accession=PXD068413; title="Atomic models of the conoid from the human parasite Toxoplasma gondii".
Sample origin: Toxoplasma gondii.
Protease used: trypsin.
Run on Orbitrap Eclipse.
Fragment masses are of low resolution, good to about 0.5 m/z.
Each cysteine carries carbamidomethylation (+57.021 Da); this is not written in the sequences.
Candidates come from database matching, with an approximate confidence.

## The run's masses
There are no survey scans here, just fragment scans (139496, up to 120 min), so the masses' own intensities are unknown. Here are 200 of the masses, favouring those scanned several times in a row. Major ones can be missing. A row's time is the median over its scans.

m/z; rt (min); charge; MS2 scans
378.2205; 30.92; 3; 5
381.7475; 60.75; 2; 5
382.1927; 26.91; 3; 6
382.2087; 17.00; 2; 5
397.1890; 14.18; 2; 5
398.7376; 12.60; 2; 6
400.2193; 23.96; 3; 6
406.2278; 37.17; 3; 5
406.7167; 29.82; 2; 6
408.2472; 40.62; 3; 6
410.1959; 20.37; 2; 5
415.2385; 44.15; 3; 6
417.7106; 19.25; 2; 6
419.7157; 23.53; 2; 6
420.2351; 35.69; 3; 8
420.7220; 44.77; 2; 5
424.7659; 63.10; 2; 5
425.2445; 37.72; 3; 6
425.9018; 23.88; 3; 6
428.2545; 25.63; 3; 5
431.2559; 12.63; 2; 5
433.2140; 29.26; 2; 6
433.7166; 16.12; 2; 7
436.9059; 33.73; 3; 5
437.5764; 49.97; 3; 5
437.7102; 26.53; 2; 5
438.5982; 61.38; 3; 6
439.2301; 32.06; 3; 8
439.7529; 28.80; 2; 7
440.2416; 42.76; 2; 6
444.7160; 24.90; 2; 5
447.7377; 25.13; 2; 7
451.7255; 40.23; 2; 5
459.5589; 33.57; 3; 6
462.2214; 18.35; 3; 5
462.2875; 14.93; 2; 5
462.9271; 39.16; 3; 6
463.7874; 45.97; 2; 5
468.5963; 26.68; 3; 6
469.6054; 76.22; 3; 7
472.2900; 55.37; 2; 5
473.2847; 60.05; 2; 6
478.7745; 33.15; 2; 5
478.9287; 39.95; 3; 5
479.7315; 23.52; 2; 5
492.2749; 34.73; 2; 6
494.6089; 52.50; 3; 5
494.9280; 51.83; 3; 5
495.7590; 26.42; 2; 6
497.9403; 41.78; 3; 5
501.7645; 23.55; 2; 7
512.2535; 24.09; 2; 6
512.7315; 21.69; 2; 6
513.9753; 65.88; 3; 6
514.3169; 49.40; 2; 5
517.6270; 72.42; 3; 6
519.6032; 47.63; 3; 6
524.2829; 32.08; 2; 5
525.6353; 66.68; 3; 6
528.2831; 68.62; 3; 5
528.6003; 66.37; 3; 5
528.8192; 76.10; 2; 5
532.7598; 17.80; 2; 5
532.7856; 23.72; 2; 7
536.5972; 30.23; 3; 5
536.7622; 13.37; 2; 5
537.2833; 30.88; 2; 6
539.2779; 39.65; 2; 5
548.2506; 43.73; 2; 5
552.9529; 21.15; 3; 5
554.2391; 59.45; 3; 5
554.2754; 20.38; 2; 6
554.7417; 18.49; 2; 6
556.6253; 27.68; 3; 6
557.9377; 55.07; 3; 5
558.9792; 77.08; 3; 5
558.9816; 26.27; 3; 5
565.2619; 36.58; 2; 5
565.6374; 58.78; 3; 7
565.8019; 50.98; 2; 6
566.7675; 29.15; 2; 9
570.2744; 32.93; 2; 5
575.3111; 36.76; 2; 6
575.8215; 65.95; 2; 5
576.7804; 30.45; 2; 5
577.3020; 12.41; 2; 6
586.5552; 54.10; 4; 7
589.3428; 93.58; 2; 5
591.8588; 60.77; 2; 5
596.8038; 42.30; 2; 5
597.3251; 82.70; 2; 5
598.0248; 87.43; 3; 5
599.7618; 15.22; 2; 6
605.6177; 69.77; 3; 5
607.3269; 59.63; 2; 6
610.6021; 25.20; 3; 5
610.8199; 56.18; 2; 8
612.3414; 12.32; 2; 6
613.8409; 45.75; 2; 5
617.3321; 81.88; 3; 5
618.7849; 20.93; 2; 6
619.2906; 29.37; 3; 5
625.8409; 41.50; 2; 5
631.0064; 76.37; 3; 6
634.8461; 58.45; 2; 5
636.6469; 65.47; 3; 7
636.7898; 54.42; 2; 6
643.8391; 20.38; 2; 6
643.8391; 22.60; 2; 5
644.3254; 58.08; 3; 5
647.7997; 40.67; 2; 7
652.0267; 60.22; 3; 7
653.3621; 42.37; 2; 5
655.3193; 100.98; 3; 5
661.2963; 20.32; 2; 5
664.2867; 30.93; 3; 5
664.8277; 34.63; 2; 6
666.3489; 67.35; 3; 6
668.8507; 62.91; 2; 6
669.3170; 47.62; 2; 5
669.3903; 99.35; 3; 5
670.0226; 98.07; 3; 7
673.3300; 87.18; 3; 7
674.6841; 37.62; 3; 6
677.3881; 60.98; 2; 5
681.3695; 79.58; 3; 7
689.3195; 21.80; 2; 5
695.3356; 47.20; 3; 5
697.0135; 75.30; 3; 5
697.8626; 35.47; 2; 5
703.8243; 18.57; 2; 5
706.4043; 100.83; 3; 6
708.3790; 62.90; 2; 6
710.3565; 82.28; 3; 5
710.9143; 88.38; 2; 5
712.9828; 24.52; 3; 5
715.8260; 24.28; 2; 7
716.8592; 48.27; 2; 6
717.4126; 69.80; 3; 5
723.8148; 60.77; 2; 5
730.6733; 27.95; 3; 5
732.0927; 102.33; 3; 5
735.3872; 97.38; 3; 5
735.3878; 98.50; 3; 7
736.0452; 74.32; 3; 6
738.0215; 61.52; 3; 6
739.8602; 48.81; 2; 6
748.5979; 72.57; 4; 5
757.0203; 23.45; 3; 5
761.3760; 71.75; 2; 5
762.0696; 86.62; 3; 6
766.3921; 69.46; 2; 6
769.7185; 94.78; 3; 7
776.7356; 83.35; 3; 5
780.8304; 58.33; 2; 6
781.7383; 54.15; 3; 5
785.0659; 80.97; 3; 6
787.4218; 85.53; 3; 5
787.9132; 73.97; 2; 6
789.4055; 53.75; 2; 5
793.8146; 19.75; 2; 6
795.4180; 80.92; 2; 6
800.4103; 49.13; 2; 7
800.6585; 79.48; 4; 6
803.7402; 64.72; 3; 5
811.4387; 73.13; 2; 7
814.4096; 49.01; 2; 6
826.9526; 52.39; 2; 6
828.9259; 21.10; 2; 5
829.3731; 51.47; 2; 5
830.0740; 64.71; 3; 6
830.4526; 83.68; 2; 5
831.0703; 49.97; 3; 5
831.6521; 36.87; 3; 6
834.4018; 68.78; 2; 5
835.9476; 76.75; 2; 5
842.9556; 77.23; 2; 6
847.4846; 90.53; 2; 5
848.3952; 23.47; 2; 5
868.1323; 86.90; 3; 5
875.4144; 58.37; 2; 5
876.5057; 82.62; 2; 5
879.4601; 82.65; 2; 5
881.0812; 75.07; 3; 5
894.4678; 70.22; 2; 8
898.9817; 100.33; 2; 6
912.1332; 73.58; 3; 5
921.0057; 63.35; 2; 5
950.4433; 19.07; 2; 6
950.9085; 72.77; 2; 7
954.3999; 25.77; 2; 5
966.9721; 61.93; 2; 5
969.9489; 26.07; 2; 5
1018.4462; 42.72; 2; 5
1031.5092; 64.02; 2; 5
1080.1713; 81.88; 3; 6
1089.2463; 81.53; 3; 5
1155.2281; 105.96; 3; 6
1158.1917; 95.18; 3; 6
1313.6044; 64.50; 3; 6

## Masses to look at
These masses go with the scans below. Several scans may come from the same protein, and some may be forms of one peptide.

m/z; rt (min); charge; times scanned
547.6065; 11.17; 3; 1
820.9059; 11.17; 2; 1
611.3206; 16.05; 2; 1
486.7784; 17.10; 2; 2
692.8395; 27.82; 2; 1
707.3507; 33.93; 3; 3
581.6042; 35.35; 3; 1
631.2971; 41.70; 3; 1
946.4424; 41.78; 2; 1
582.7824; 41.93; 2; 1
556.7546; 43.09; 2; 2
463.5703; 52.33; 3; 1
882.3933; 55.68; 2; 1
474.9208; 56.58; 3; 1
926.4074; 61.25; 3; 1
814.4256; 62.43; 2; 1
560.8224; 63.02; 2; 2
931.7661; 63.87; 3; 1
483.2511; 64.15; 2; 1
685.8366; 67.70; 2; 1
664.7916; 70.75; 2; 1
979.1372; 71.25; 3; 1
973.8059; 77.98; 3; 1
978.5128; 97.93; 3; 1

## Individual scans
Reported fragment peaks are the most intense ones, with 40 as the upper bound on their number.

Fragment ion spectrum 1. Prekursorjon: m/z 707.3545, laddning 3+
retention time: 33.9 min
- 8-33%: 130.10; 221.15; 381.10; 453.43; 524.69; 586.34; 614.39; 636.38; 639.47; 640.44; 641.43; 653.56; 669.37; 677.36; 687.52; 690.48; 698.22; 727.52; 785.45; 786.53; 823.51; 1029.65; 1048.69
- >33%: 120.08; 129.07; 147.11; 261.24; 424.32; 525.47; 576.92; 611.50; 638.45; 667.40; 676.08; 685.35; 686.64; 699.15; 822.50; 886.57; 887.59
Best match: VKKDDVTFDGQTM(+15.99)TLYNK selected as M+1 [confident]
Protein: DnaJ protein, putative (TGME49_258390, A0A125YTQ1)
Identified fragments: 120.08 -> imm F, 147.11 -> y1+, 261.24 -> y2+, 424.32 -> y3+, 453.43 -> b4-H2O+, 524.69 -> b9++, 586.34 -> b5+, 638.45 -> y5+, 639.47 -> y5+ isotope, 667.40 -> y11++, 685.35 -> b6+, 785.45 -> y6+, 786.53 -> b7+, 886.57 -> y7+, 887.59 -> y7+ isotope, 1048.69 -> b9+

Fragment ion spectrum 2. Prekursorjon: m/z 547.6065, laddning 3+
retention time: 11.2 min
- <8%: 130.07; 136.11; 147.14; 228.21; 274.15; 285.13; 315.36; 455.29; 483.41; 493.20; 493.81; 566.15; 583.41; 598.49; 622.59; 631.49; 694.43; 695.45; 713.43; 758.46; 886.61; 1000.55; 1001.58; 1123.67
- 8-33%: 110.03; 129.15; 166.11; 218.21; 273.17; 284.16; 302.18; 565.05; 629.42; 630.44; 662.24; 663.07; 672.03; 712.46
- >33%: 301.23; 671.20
Best match: YHPDKNKEPNAEAK [confident]
Protein: DnaJ protein, putative (TGME49_258390, A0A125YTQ1)
Identified fragments: 110.03 -> imm H, 129.15 -> y1-H2O+, 147.14 -> y1+, 218.21 -> y2+, 273.17 -> a2+, 284.16 -> b2-NH3+, 301.23 -> b2+, 315.36 -> y6++, 565.05 -> y10++, 622.59 -> y11++, 629.42 -> y6+, 630.44 -> y6+ isotope, 662.24 -> y12-H2O++ or y12-NH3++, 671.20 -> y12++, 712.46 -> b12++, 758.46 -> y7+, 886.61 -> y8+, 1000.55 -> y9+, 1001.58 -> y9+ isotope

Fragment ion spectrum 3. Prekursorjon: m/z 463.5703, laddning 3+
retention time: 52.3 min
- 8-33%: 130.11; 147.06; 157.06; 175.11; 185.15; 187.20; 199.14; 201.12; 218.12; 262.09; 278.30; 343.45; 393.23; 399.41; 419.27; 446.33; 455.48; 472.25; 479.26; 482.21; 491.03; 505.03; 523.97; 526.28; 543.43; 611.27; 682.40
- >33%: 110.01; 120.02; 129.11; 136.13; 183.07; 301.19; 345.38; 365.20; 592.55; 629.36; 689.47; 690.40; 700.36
Best match: ADGHTFAPLNFAK [confident]
Protein: Vacuolar proton translocating ATPase subunit, putative (TGME49_290720, S8F3H5)
Identified fragments: 110.01 -> imm H, 120.02 -> imm F, 129.11 -> y1-H2O+, 147.06 -> y1+, 187.20 -> b2+, 201.12 -> y2-NH3+, 218.12 -> y2+, 345.38 -> y6++, 365.20 -> y3+, 399.41 -> b8++, 479.26 -> y4+, 482.21 -> b5+, 505.03 -> y9++, 592.55 -> y5+, 629.36 -> b6+, 689.47 -> y6+, 690.40 -> y6+ isotope, 700.36 -> b7+

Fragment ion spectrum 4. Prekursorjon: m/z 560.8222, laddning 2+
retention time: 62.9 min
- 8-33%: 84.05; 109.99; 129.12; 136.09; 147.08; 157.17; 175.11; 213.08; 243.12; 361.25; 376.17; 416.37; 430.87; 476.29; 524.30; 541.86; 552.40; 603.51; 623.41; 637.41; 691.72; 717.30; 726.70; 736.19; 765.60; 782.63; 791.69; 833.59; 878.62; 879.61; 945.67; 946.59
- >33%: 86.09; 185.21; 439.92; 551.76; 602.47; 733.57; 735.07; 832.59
Best match: QNLYSVLGVK [tentative]
Protein: DnaJ protein, putative (TGME49_258390, A0A125YTQ1), if the peptide is right
Identified fragments: 86.09 -> imm L/I, 129.12 -> y1-H2O+, 136.09 -> imm Y, 147.08 -> y1+, 243.12 -> b2+, 416.37 -> y4+, 439.92 -> y8++, 551.76 -> precursor-H2O++, 602.47 -> y6+, 603.51 -> y6+ isotope, 765.60 -> y7+, 878.62 -> y8+

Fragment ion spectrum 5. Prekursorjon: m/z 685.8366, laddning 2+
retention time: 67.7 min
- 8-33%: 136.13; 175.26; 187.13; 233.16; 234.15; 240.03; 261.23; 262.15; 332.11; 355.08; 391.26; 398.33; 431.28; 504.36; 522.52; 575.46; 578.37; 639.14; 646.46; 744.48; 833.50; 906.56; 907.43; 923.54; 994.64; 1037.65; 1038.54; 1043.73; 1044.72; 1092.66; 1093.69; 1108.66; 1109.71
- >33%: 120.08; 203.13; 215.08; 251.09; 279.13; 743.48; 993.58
Best match: FMVSYPAALDEK [confident]
Protein: DnaJ protein, putative (TGME49_258390, A0A125YTQ1)
Identified fragments: 136.13 -> imm Y, 251.09 -> a2+, 261.23 -> b2-H2O+, 279.13 -> b2+, 391.26 -> y3+, 504.36 -> y4+, 575.46 -> y5+, 646.46 -> y6+, 743.48 -> y7+, 744.48 -> y7+ isotope, 906.56 -> y8+, 907.43 -> y8+ isotope, 993.58 -> y9+, 994.64 -> y9+ isotope, 1092.66 -> y10+, 1093.69 -> y10+ isotope

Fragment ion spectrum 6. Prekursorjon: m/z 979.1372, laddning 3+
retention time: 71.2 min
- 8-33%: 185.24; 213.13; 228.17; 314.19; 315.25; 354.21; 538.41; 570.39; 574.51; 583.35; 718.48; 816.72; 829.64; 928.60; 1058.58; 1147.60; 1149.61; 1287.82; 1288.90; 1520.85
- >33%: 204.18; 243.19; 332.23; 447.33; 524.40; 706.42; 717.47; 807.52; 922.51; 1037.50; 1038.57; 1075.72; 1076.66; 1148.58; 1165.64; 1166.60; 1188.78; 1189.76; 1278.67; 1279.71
Best match: VITQQM(+15.99)GPGFIVQNQIQDDTCVDQGK [confident]
Protein: DnaJ protein, putative (TGME49_258390, A0A125YTQ1)
Identified fragments: 185.24 -> a2+, 204.18 -> y2+, 213.13 -> b2+, 314.19 -> b3+ or y3-H2O+, 315.25 -> y3-NH3+, 332.23 -> y3+, 447.33 -> y4+, 538.41 -> b10++, 570.39 -> b5+, 574.51 -> y10-H2O++, 583.35 -> y10++, 706.42 -> y6+, 717.47 -> b6+, 718.48 -> b6+ isotope, 807.52 -> y7+, 829.64 -> b15++, 922.51 -> y8+, 928.60 -> b9+, 1037.50 -> y9+, 1038.57 -> y9+ isotope, 1058.58 -> b10-NH3+, 1075.72 -> b10+, 1076.66 -> b10+ isotope, 1147.60 -> y10-H2O+, 1148.58 -> y10-NH3+, 1149.61 -> y10-NH3+ isotope, 1165.64 -> y10+, 1166.60 -> y10+ isotope, 1188.78 -> b11+, 1189.76 -> b11+ isotope, 1278.67 -> y11+, 1279.71 -> y11+ isotope, 1287.82 -> b12+, 1520.85 -> y13+

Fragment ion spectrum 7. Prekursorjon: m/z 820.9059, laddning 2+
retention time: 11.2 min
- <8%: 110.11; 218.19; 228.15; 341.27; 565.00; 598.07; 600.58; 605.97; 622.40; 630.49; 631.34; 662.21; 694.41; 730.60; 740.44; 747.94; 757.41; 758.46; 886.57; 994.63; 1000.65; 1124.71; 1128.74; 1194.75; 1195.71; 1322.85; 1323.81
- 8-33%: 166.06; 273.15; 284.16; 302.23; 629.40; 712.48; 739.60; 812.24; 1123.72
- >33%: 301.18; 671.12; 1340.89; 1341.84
Same neutral mass as scan 2, in a different charge state and at about the same time. Recurring here: that scan's y2+, y6+, y7+, y8+, y9+, y10++, y11++ and y12++.
Best match: YHPDKNKEPNAEAK [confident]
Protein: DnaJ protein, putative (TGME49_258390, A0A125YTQ1)
Identified fragments: 110.11 -> imm H, 218.19 -> y2+, 273.15 -> a2+, 284.16 -> b2-NH3+, 301.18 -> b2+, 565.00 -> y10++, 622.40 -> y11++, 629.40 -> y6+, 630.49 -> y6+ isotope, 671.12 -> y12++, 712.48 -> b12++, 730.60 -> y13-H2O++, 739.60 -> y13++, 747.94 -> b13++, 758.46 -> y7+, 812.24 -> precursor-H2O++, 886.57 -> y8+, 994.63 -> b8-H2O+, 1000.65 -> y9+, 1128.74 -> y10+, 1322.85 -> y12-H2O+, 1323.81 -> y12-NH3+, 1340.89 -> y12+, 1341.84 -> y12+ isotope

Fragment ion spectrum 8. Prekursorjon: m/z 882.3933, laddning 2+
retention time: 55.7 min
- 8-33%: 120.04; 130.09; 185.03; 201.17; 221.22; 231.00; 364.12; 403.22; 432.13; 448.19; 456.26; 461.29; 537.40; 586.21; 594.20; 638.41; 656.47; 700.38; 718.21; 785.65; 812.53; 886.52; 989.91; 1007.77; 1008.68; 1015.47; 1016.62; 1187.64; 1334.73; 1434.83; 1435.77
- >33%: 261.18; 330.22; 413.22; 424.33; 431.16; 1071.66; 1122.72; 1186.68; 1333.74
Best match: DDVTFDGQTM(+15.99)TLYNK [confident]
Protein: DnaJ protein, putative (TGME49_258390, A0A125YTQ1)
Identified fragments: 120.04 -> imm F, 130.09 -> y1-NH3+, 231.00 -> b2+, 261.18 -> y2+, 330.22 -> b3+, 403.22 -> a4+, 413.22 -> b4-H2O+, 424.33 -> y3+, 431.16 -> b4+, 432.13 -> b4+ isotope, 537.40 -> y4+, 594.20 -> y10++, 638.41 -> y5+, 718.21 -> y12++, 785.65 -> y6+, 886.52 -> y7+, 1071.66 -> y9+, 1186.68 -> y10+, 1187.64 -> y10+ isotope, 1333.74 -> y11+, 1334.73 -> y11+ isotope, 1434.83 -> y12+, 1435.77 -> y12+ isotope

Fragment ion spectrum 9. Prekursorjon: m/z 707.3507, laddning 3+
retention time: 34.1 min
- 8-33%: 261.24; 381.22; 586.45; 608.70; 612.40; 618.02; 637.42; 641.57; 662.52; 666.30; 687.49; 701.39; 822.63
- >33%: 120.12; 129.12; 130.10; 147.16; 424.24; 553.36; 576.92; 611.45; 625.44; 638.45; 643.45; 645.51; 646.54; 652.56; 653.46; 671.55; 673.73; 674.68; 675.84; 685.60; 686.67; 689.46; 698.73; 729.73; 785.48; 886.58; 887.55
Best match: VKKDDVTFDGQTM(+15.99)TLYNK selected as M+1 [confident]
Protein: DnaJ protein, putative (TGME49_258390, A0A125YTQ1)
Identified fragments: 120.12 -> imm F, 147.16 -> y1+, 261.24 -> y2+, 424.24 -> y3+, 553.36 -> b10++, 586.45 -> b5+, 638.45 -> y5+, 685.60 -> b6+, 701.39 -> precursor-H2O+++, 785.48 -> y6+, 886.58 -> y7+

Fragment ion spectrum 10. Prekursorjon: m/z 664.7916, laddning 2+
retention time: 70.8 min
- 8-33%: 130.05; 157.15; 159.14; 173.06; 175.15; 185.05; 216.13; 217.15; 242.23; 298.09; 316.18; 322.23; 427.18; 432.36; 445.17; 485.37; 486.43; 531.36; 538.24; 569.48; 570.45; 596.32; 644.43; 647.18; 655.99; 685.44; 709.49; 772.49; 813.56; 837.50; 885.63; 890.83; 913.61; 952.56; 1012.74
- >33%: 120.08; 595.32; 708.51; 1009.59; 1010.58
Best match: DGFGDELGSEFR [confident]
Protein: Vacuolar proton translocating ATPase subunit, putative (TGME49_290720, S8F3H5)
Identified fragments: 120.08 -> imm F, 157.15 -> y1-H2O+, 173.06 -> b2+, 175.15 -> y1+, 322.23 -> y2+, 538.24 -> y4+, 595.32 -> y5+, 596.32 -> y5+ isotope, 655.99 -> precursor-H2O++, 708.51 -> y6+, 709.49 -> y6+ isotope, 837.50 -> y7+, 952.56 -> y8+, 1009.59 -> y9+, 1010.58 -> y9+ isotope

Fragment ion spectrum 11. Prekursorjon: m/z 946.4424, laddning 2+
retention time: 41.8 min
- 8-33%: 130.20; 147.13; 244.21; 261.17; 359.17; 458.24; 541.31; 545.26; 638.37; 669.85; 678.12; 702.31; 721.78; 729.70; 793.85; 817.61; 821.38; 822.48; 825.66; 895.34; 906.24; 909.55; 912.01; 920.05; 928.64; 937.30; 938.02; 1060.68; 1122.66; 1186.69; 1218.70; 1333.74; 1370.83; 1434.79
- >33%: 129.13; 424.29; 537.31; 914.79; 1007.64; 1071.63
Relative to scan 8, this peptide measures about 128.10 Da heavier. The peaks in common include that scan's y2+, y3+, y4+, y5+, y9+, y10+, y11+ and y12+. Moved by the same mass: scan 8's b2+ to 359.17 (b3+ here), b3+ to 458.24 (b4+ here).
Best match: KDDVTFDGQTM(+15.99)TLYNK [confident]
Protein: DnaJ protein, putative (TGME49_258390, A0A125YTQ1)
Identified fragments: 129.13 -> y1-H2O+, 147.13 -> y1+, 244.21 -> b2+, 261.17 -> y2+, 359.17 -> b3+, 424.29 -> y3+, 458.24 -> b4+, 537.31 -> y4+, 541.31 -> b5-H2O+, 638.37 -> y5+, 821.38 -> b7+, 937.30 -> precursor-H2O++, 1071.63 -> y9+, 1186.69 -> y10+, 1333.74 -> y11+, 1434.79 -> y12+

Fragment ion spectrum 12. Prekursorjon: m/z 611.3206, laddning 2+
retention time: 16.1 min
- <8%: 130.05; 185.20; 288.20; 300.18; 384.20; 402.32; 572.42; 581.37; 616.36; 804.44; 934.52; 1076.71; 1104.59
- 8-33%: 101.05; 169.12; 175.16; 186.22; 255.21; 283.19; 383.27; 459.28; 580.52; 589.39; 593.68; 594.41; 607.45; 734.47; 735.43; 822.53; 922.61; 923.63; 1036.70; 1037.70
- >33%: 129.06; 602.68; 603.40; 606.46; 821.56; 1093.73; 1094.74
Best match: KGNTSQFGNLR [confident]
Protein: DnaJ protein, putative (TGME49_258390, A0A125YTQ1)
Identified fragments: 169.12 -> b2-NH3+, 175.16 -> y1+, 186.22 -> b2+, 283.19 -> b3-NH3+, 288.20 -> y2+, 300.18 -> b3+, 383.27 -> b4-H2O+, 402.32 -> y3+, 459.28 -> y4+, 589.39 -> y5-NH3+, 602.68 -> precursor-H2O++, 606.46 -> y5+, 607.45 -> y5+ isotope, 616.36 -> b6+, 734.47 -> y6+, 735.43 -> y6+ isotope, 804.44 -> y7-NH3+, 821.56 -> y7+, 822.53 -> y7+ isotope, 922.61 -> y8+, 923.63 -> y8+ isotope, 934.52 -> b9+, 1036.70 -> y9+, 1037.70 -> y9+ isotope, 1076.71 -> y10-NH3+, 1093.73 -> y10+, 1094.74 -> y10+ isotope

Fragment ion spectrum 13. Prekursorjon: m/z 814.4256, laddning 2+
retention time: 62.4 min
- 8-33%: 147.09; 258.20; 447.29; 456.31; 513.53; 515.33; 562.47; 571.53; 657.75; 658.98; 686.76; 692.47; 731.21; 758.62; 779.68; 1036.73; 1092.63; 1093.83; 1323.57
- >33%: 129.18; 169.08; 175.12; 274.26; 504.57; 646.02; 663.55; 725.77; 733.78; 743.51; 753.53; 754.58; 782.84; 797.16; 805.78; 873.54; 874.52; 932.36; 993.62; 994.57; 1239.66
Compared with scan 5, this peptide measures about 257.18 Da heavier. Shared peaks include that scan's y7+, y9+ and y10+.
Best match: IKFM(+15.99)VSYPAALDEK [confident]
Protein: DnaJ protein, putative (TGME49_258390, A0A125YTQ1)
Identified fragments: 129.18 -> y1-H2O+, 147.09 -> y1+, 258.20 -> y2-H2O+, 743.51 -> y7+, 805.78 -> precursor-H2O++, 993.62 -> y9+, 1036.73 -> b9-NH3+, 1092.63 -> y10+, 1239.66 -> y11+

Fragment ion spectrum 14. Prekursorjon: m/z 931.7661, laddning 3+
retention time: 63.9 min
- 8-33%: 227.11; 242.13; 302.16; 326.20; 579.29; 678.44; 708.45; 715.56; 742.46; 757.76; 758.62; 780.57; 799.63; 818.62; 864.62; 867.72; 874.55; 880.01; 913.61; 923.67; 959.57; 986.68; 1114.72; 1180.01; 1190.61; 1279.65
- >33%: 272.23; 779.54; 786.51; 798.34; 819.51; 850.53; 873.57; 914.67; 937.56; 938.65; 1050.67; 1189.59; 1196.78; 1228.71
Best match: CKECPNGITEPEVTQLSATVEAGM(+15.99)R [fairly confident]
Protein: DnaJ protein, putative (TGME49_258390, A0A125YTQ1)
Identified fragments: 272.23 -> b2-NH3+, 579.29 -> y5+, 678.44 -> y6+, 708.45 -> b12++, 757.76 -> b13++, 779.54 -> y7+, 780.57 -> y7+ isotope, 799.63 -> b14-H2O++, 850.53 -> y8+, 867.72 -> y16++, 937.56 -> y9+, 938.65 -> y9+ isotope, 959.57 -> b8+, 1050.67 -> y10+, 1189.59 -> b10+, 1190.61 -> b10+ isotope, 1279.65 -> y12+

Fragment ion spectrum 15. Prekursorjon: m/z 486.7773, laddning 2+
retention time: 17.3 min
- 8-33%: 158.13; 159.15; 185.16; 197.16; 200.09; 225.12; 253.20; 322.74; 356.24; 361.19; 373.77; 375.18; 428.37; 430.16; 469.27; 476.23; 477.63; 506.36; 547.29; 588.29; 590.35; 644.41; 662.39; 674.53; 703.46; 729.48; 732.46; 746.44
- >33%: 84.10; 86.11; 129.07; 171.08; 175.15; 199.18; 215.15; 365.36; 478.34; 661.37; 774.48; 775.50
Best match: VVLAEQSAR [confident]
Protein: Vacuolar proton translocating ATPase subunit, putative (TGME49_290720, S8F3H5)
Identified fragments: 86.11 -> imm L/I, 158.13 -> y1-NH3+, 171.08 -> a2+, 175.15 -> y1+, 199.18 -> b2+, 477.63 -> precursor-H2O++, 590.35 -> y5+, 661.37 -> y6+, 662.39 -> y6+ isotope, 774.48 -> y7+, 775.50 -> y7+ isotope

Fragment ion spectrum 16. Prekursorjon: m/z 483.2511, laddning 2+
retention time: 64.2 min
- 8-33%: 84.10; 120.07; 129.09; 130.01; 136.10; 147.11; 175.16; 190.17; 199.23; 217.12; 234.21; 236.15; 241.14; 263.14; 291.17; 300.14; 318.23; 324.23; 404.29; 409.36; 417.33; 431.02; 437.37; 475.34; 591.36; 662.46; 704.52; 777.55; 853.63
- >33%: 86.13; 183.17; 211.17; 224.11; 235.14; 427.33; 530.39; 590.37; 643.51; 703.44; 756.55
Best match: DFLDAIGSK [confident]
Protein: Vacuolar proton translocating ATPase subunit, putative (TGME49_290720, S8F3H5)
Identified fragments: 86.13 -> imm L/I, 120.07 -> imm F, 129.09 -> y1-H2O+, 147.11 -> y1+, 217.12 -> y2-NH3+, 234.21 -> y2+, 235.14 -> a2+, 263.14 -> b2+, 291.17 -> y3+, 404.29 -> y4+, 475.34 -> y5+, 590.37 -> y6+, 591.36 -> y6+ isotope, 703.44 -> y7+, 704.52 -> y7+ isotope

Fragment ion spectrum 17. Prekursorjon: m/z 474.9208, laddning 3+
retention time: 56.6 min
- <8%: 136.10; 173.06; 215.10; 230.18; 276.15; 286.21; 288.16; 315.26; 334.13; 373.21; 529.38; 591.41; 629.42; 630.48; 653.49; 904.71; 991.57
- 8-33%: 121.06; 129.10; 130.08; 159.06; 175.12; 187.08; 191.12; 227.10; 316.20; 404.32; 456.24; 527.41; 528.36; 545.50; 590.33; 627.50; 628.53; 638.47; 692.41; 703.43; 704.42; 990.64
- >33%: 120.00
Best match: FADVSSLLADKEK [confident]
Protein: Vacuolar proton translocating ATPase subunit, putative (TGME49_290720, S8F3H5)
Identified fragments: 120.00 -> imm F, 129.10 -> y1-H2O+, 191.12 -> a2+, 276.15 -> y2+, 316.20 -> b3-H2O+, 334.13 -> b3+, 404.32 -> y3+, 545.50 -> y10++, 590.33 -> y5+, 591.41 -> y5+ isotope, 638.47 -> y12++, 703.43 -> y6+, 704.42 -> y6+ isotope, 990.64 -> y9+, 991.57 -> y9+ isotope

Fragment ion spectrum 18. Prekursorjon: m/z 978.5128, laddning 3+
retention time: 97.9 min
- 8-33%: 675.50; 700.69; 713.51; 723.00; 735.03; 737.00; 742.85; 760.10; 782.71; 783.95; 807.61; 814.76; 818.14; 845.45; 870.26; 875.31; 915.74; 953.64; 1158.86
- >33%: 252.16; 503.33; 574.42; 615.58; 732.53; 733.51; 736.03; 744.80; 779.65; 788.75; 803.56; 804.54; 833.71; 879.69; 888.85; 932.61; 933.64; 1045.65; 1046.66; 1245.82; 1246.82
Best match: SDLRPSSPLFESTASLSLLEAGTAGLSAR [fairly confident]
Protein: Vacuolar proton translocating ATPase subunit, putative (TGME49_290720, S8F3H5)
Identified fragments: 503.33 -> y5+, 574.42 -> y6+, 615.58 -> b11++, 675.50 -> y7+, 700.69 -> b13-H2O++, 732.53 -> y8+, 733.51 -> y8+ isotope, 736.03 -> b14-H2O++, 744.80 -> b14++, 779.65 -> b15-H2O++, 788.75 -> b15++, 803.56 -> y9+, 804.54 -> y9+ isotope, 879.69 -> b17-H2O++, 888.85 -> b17++, 932.61 -> y10+, 933.64 -> y10+ isotope, 953.64 -> b9+, 1045.65 -> y11+, 1158.86 -> y12+, 1245.82 -> y13+, 1246.82 -> y13+ isotope

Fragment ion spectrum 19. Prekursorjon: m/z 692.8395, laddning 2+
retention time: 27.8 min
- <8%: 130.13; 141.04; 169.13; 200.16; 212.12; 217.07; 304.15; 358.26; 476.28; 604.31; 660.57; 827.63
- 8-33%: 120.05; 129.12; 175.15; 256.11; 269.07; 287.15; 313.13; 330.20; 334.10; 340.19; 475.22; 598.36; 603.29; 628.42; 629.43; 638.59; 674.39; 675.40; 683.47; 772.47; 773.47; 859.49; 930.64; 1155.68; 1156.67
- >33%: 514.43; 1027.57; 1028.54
Best match: ASAGAPASPLEEER [confident]
Protein: Vacuolar proton translocating ATPase subunit, putative (TGME49_290720, S8F3H5)
Identified fragments: 141.04 -> b2-H2O+, 175.15 -> y1+, 212.12 -> b3-H2O+, 269.07 -> b4-H2O+, 287.15 -> b4+, 304.15 -> y2+, 330.20 -> a5+, 340.19 -> b5-H2O+, 358.26 -> b5+, 514.43 -> y9++, 675.40 -> y5+, 772.47 -> y6+, 859.49 -> y7+, 930.64 -> y8+, 1027.57 -> y9+, 1028.54 -> y9+ isotope, 1155.68 -> y11+

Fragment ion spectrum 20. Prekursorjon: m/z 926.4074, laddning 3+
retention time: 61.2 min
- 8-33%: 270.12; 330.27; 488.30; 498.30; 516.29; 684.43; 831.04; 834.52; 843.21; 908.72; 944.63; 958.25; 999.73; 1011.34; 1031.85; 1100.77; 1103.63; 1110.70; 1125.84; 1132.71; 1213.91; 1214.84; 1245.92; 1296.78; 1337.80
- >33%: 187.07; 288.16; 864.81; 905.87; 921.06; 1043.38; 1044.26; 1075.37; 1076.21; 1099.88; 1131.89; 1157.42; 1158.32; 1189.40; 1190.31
Best match: GETLDISFTRPVM(+15.99)CM(+15.99)HADECFTK [fairly confident]
Protein: DnaJ protein, putative (TGME49_258390, A0A125YTQ1)
Identified fragments: 187.07 -> b2+, 270.12 -> b3-H2O+, 288.16 -> b3+, 488.30 -> a5+ or y11+++, 498.30 -> b5-H2O+, 516.29 -> b5+, 684.43 -> y5+, 831.04 -> y20+++, 864.81 -> y21+++, 958.25 -> y15++, 1031.85 -> y16++, 1075.37 -> y17++, 1131.89 -> y18++, 1189.40 -> y19++, 1245.92 -> y20++

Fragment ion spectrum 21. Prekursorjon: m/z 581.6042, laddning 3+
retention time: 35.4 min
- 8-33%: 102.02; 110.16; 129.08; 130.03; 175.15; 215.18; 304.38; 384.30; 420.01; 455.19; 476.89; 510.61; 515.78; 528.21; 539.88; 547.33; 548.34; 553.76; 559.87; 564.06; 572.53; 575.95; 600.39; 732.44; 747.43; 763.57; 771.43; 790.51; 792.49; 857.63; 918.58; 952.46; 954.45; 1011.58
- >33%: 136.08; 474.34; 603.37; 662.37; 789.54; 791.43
Best match: RQVYDEYGEEGLER [confident]
Protein: DnaJ protein, putative (TGME49_258390, A0A125YTQ1)
Identified fragments: 129.08 -> a1+, 136.08 -> imm Y, 175.15 -> y1+, 384.30 -> b3+, 474.34 -> y4+, 476.89 -> y8++, 547.33 -> b4+, 575.95 -> precursor-H2O+++, 603.37 -> y5+, 662.37 -> b5+, 732.44 -> y6+, 771.43 -> y7-H2O+, 789.54 -> y7+, 790.51 -> y7+ isotope, 791.43 -> b6+, 792.49 -> b6+ isotope, 952.46 -> y8+, 954.45 -> b7+, 1011.58 -> b8+

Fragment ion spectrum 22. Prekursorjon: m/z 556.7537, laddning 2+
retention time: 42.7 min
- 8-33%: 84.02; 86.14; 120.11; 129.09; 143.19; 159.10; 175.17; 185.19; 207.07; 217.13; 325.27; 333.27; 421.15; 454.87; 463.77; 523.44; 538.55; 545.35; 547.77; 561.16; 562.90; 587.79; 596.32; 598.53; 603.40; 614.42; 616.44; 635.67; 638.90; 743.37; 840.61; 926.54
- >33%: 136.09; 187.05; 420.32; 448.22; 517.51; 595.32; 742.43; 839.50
Best match: ADSPFFDSAR [confident]
Protein: Vacuolar proton translocating ATPase subunit, putative (TGME49_290720, S8F3H5)
Identified fragments: 120.11 -> imm F, 159.10 -> a2+, 175.17 -> y1+, 187.05 -> b2+, 333.27 -> y3+, 420.32 -> y7++, 448.22 -> y4+, 463.77 -> y8++, 547.77 -> precursor-H2O++, 595.32 -> y5+, 596.32 -> y5+ isotope, 742.43 -> y6+, 743.37 -> y6+ isotope, 839.50 -> y7+, 840.61 -> y7+ isotope, 926.54 -> y8+

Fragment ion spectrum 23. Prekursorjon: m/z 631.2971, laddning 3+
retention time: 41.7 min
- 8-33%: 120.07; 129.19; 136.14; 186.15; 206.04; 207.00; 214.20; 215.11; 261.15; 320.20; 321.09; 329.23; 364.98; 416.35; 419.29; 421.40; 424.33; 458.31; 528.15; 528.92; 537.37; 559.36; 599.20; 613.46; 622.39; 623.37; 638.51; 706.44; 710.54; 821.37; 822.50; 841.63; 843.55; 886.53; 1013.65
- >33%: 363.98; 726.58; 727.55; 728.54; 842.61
Same neutral mass as scan 11, at another charge and at about the same time. Shared peaks include scan 11's b4+, b7+, y2+, y3+, y4+ and y5+.
Best match: KDDVTFDGQTM(+15.99)TLYNK [confident]
Protein: DnaJ protein, putative (TGME49_258390, A0A125YTQ1)
Identified fragments: 120.07 -> imm F, 129.19 -> y1-H2O+, 136.14 -> imm Y, 261.15 -> y2+, 424.33 -> y3+, 458.31 -> b4+, 537.37 -> y4+, 559.36 -> b5+, 638.51 -> y5+, 706.44 -> b6+, 821.37 -> b7+, 886.53 -> y7+

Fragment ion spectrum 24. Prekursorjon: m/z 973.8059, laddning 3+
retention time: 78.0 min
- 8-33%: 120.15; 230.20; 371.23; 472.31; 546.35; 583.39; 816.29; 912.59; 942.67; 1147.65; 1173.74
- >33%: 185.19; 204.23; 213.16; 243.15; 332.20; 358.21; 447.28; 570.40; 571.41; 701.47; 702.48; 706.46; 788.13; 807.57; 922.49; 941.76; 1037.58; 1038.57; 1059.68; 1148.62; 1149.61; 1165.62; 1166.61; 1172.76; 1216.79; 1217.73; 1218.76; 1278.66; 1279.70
Against scan 6, the neutral mass is about 15.99 Da lighter. Shared peaks include scan 6's y4+, y6+, y7+, y8+, y9+, y10+, y10++ and y11+. Moved by the same mass: scan 6's b6+ to 701.47, b9+ to 912.59, b10+ to 1059.68, b11+ to 1172.76.
Best match: VITQQMGPGFIVQNQIQDDTCVDQGK [confident]
Protein: DnaJ protein, putative (TGME49_258390, A0A125YTQ1)
Identified fragments: 120.15 -> imm F, 185.19 -> a2+, 204.23 -> y2+, 213.16 -> b2+, 332.20 -> y3+, 447.28 -> y4+, 546.35 -> y5+, 570.40 -> b5+, 583.39 -> y10++, 701.47 -> b6+, 706.46 -> y6+, 807.57 -> y7+, 912.59 -> b9+, 922.49 -> y8+, 1037.58 -> y9+, 1038.57 -> y9+ isotope, 1059.68 -> b10+, 1147.65 -> y10-H2O+, 1165.62 -> y10+, 1166.61 -> y10+ isotope, 1172.76 -> b11+, 1173.74 -> b11+ isotope, 1278.66 -> y11+, 1279.70 -> y11+ isotope

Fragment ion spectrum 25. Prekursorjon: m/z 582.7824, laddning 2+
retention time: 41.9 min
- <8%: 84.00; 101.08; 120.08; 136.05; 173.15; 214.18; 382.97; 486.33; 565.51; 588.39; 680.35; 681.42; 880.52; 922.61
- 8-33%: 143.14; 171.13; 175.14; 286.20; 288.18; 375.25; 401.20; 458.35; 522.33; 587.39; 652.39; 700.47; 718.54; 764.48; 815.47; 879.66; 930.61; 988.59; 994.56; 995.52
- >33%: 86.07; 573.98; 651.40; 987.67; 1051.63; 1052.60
Best match: IGDDLEM(+15.99)SIR [confident]
Protein: DnaJ protein, putative (TGME49_258390, A0A125YTQ1)
Identified fragments: 143.14 -> a2+, 171.13 -> b2+, 175.14 -> y1+, 286.20 -> b3+, 288.18 -> y2+, 375.25 -> y3+, 382.97 -> y6++, 401.20 -> b4+, 486.33 -> a5+, 522.33 -> y4+, 573.98 -> precursor-H2O++, 651.40 -> y5+, 652.39 -> y5+ isotope, 764.48 -> y6+, 879.66 -> y7+, 880.52 -> y7+ isotope, 994.56 -> y8+, 995.52 -> y8+ isotope, 1051.63 -> y9+, 1052.60 -> y9+ isotope

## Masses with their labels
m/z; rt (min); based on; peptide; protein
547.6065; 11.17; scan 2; YHPDKNKEPNAEAK; DnaJ protein, putative (A0A125YTQ1)
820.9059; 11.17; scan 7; YHPDKNKEPNAEAK; DnaJ protein, putative (A0A125YTQ1)
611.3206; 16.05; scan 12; KGNTSQFGNLR; DnaJ protein, putative (A0A125YTQ1)
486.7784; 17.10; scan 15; VVLAEQSAR; Vacuolar proton translocating ATPase subunit, putative (S8F3H5)
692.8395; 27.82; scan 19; ASAGAPASPLEEER; Vacuolar proton translocating ATPase subunit, putative (S8F3H5)
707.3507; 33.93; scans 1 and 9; VKKDDVTFDGQTM(+15.99)TLYNK selected as M+1; DnaJ protein, putative (A0A125YTQ1)
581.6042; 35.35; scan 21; RQVYDEYGEEGLER; DnaJ protein, putative (A0A125YTQ1)
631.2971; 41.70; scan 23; KDDVTFDGQTM(+15.99)TLYNK; DnaJ protein, putative (A0A125YTQ1)
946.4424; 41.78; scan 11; KDDVTFDGQTM(+15.99)TLYNK; DnaJ protein, putative (A0A125YTQ1)
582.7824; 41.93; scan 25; IGDDLEM(+15.99)SIR; DnaJ protein, putative (A0A125YTQ1)
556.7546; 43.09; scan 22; ADSPFFDSAR; Vacuolar proton translocating ATPase subunit, putative (S8F3H5)
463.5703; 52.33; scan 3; ADGHTFAPLNFAK; Vacuolar proton translocating ATPase subunit, putative (S8F3H5)
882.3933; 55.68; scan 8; DDVTFDGQTM(+15.99)TLYNK; DnaJ protein, putative (A0A125YTQ1)
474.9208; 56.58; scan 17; FADVSSLLADKEK; Vacuolar proton translocating ATPase subunit, putative (S8F3H5)
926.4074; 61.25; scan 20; GETLDISFTRPVM(+15.99)CM(+15.99)HADECFTK; DnaJ protein, putative (A0A125YTQ1)
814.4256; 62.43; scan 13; IKFM(+15.99)VSYPAALDEK; DnaJ protein, putative (A0A125YTQ1)
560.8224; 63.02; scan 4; QNLYSVLGVK (only a guess); DnaJ protein, putative (A0A125YTQ1), if the peptide is right
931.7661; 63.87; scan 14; CKECPNGITEPEVTQLSATVEAGM(+15.99)R; DnaJ protein, putative (A0A125YTQ1)
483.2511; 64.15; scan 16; DFLDAIGSK; Vacuolar proton translocating ATPase subunit, putative (S8F3H5)
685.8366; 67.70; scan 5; FMVSYPAALDEK; DnaJ protein, putative (A0A125YTQ1)
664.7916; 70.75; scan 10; DGFGDELGSEFR; Vacuolar proton translocating ATPase subunit, putative (S8F3H5)
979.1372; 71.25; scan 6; VITQQM(+15.99)GPGFIVQNQIQDDTCVDQGK; DnaJ protein, putative (A0A125YTQ1)
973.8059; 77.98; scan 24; VITQQMGPGFIVQNQIQDDTCVDQGK; DnaJ protein, putative (A0A125YTQ1)
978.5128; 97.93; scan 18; SDLRPSSPLFESTASLSLLEAGTAGLSAR; Vacuolar proton translocating ATPase subunit, putative (S8F3H5)

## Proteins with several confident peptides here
- Scans 1, 2, 5, 6, 7, 8, 9, 11, 12, 13, 14, 20, 21, 23, 24 and 25: 12 peptides of DnaJ protein, putative (TGME49_258390, A0A125YTQ1). These scans cover residues 77-90, 107-120, 171-193, 204-229, 235-259, 296-305, 329-346 and 351-375 of its 397 residues. Scan 4 may belong here too.
- Scans 3, 10, 15, 16, 17, 18, 19 and 22: 8 peptides of Vacuolar proton translocating ATPase subunit, putative (TGME49_290720, S8F3H5). These scans cover residues 23-31, 153-162, 246-274, 291-302, 402-414, 491-499, 851-864 and 1044-1056 of its 1066 residues.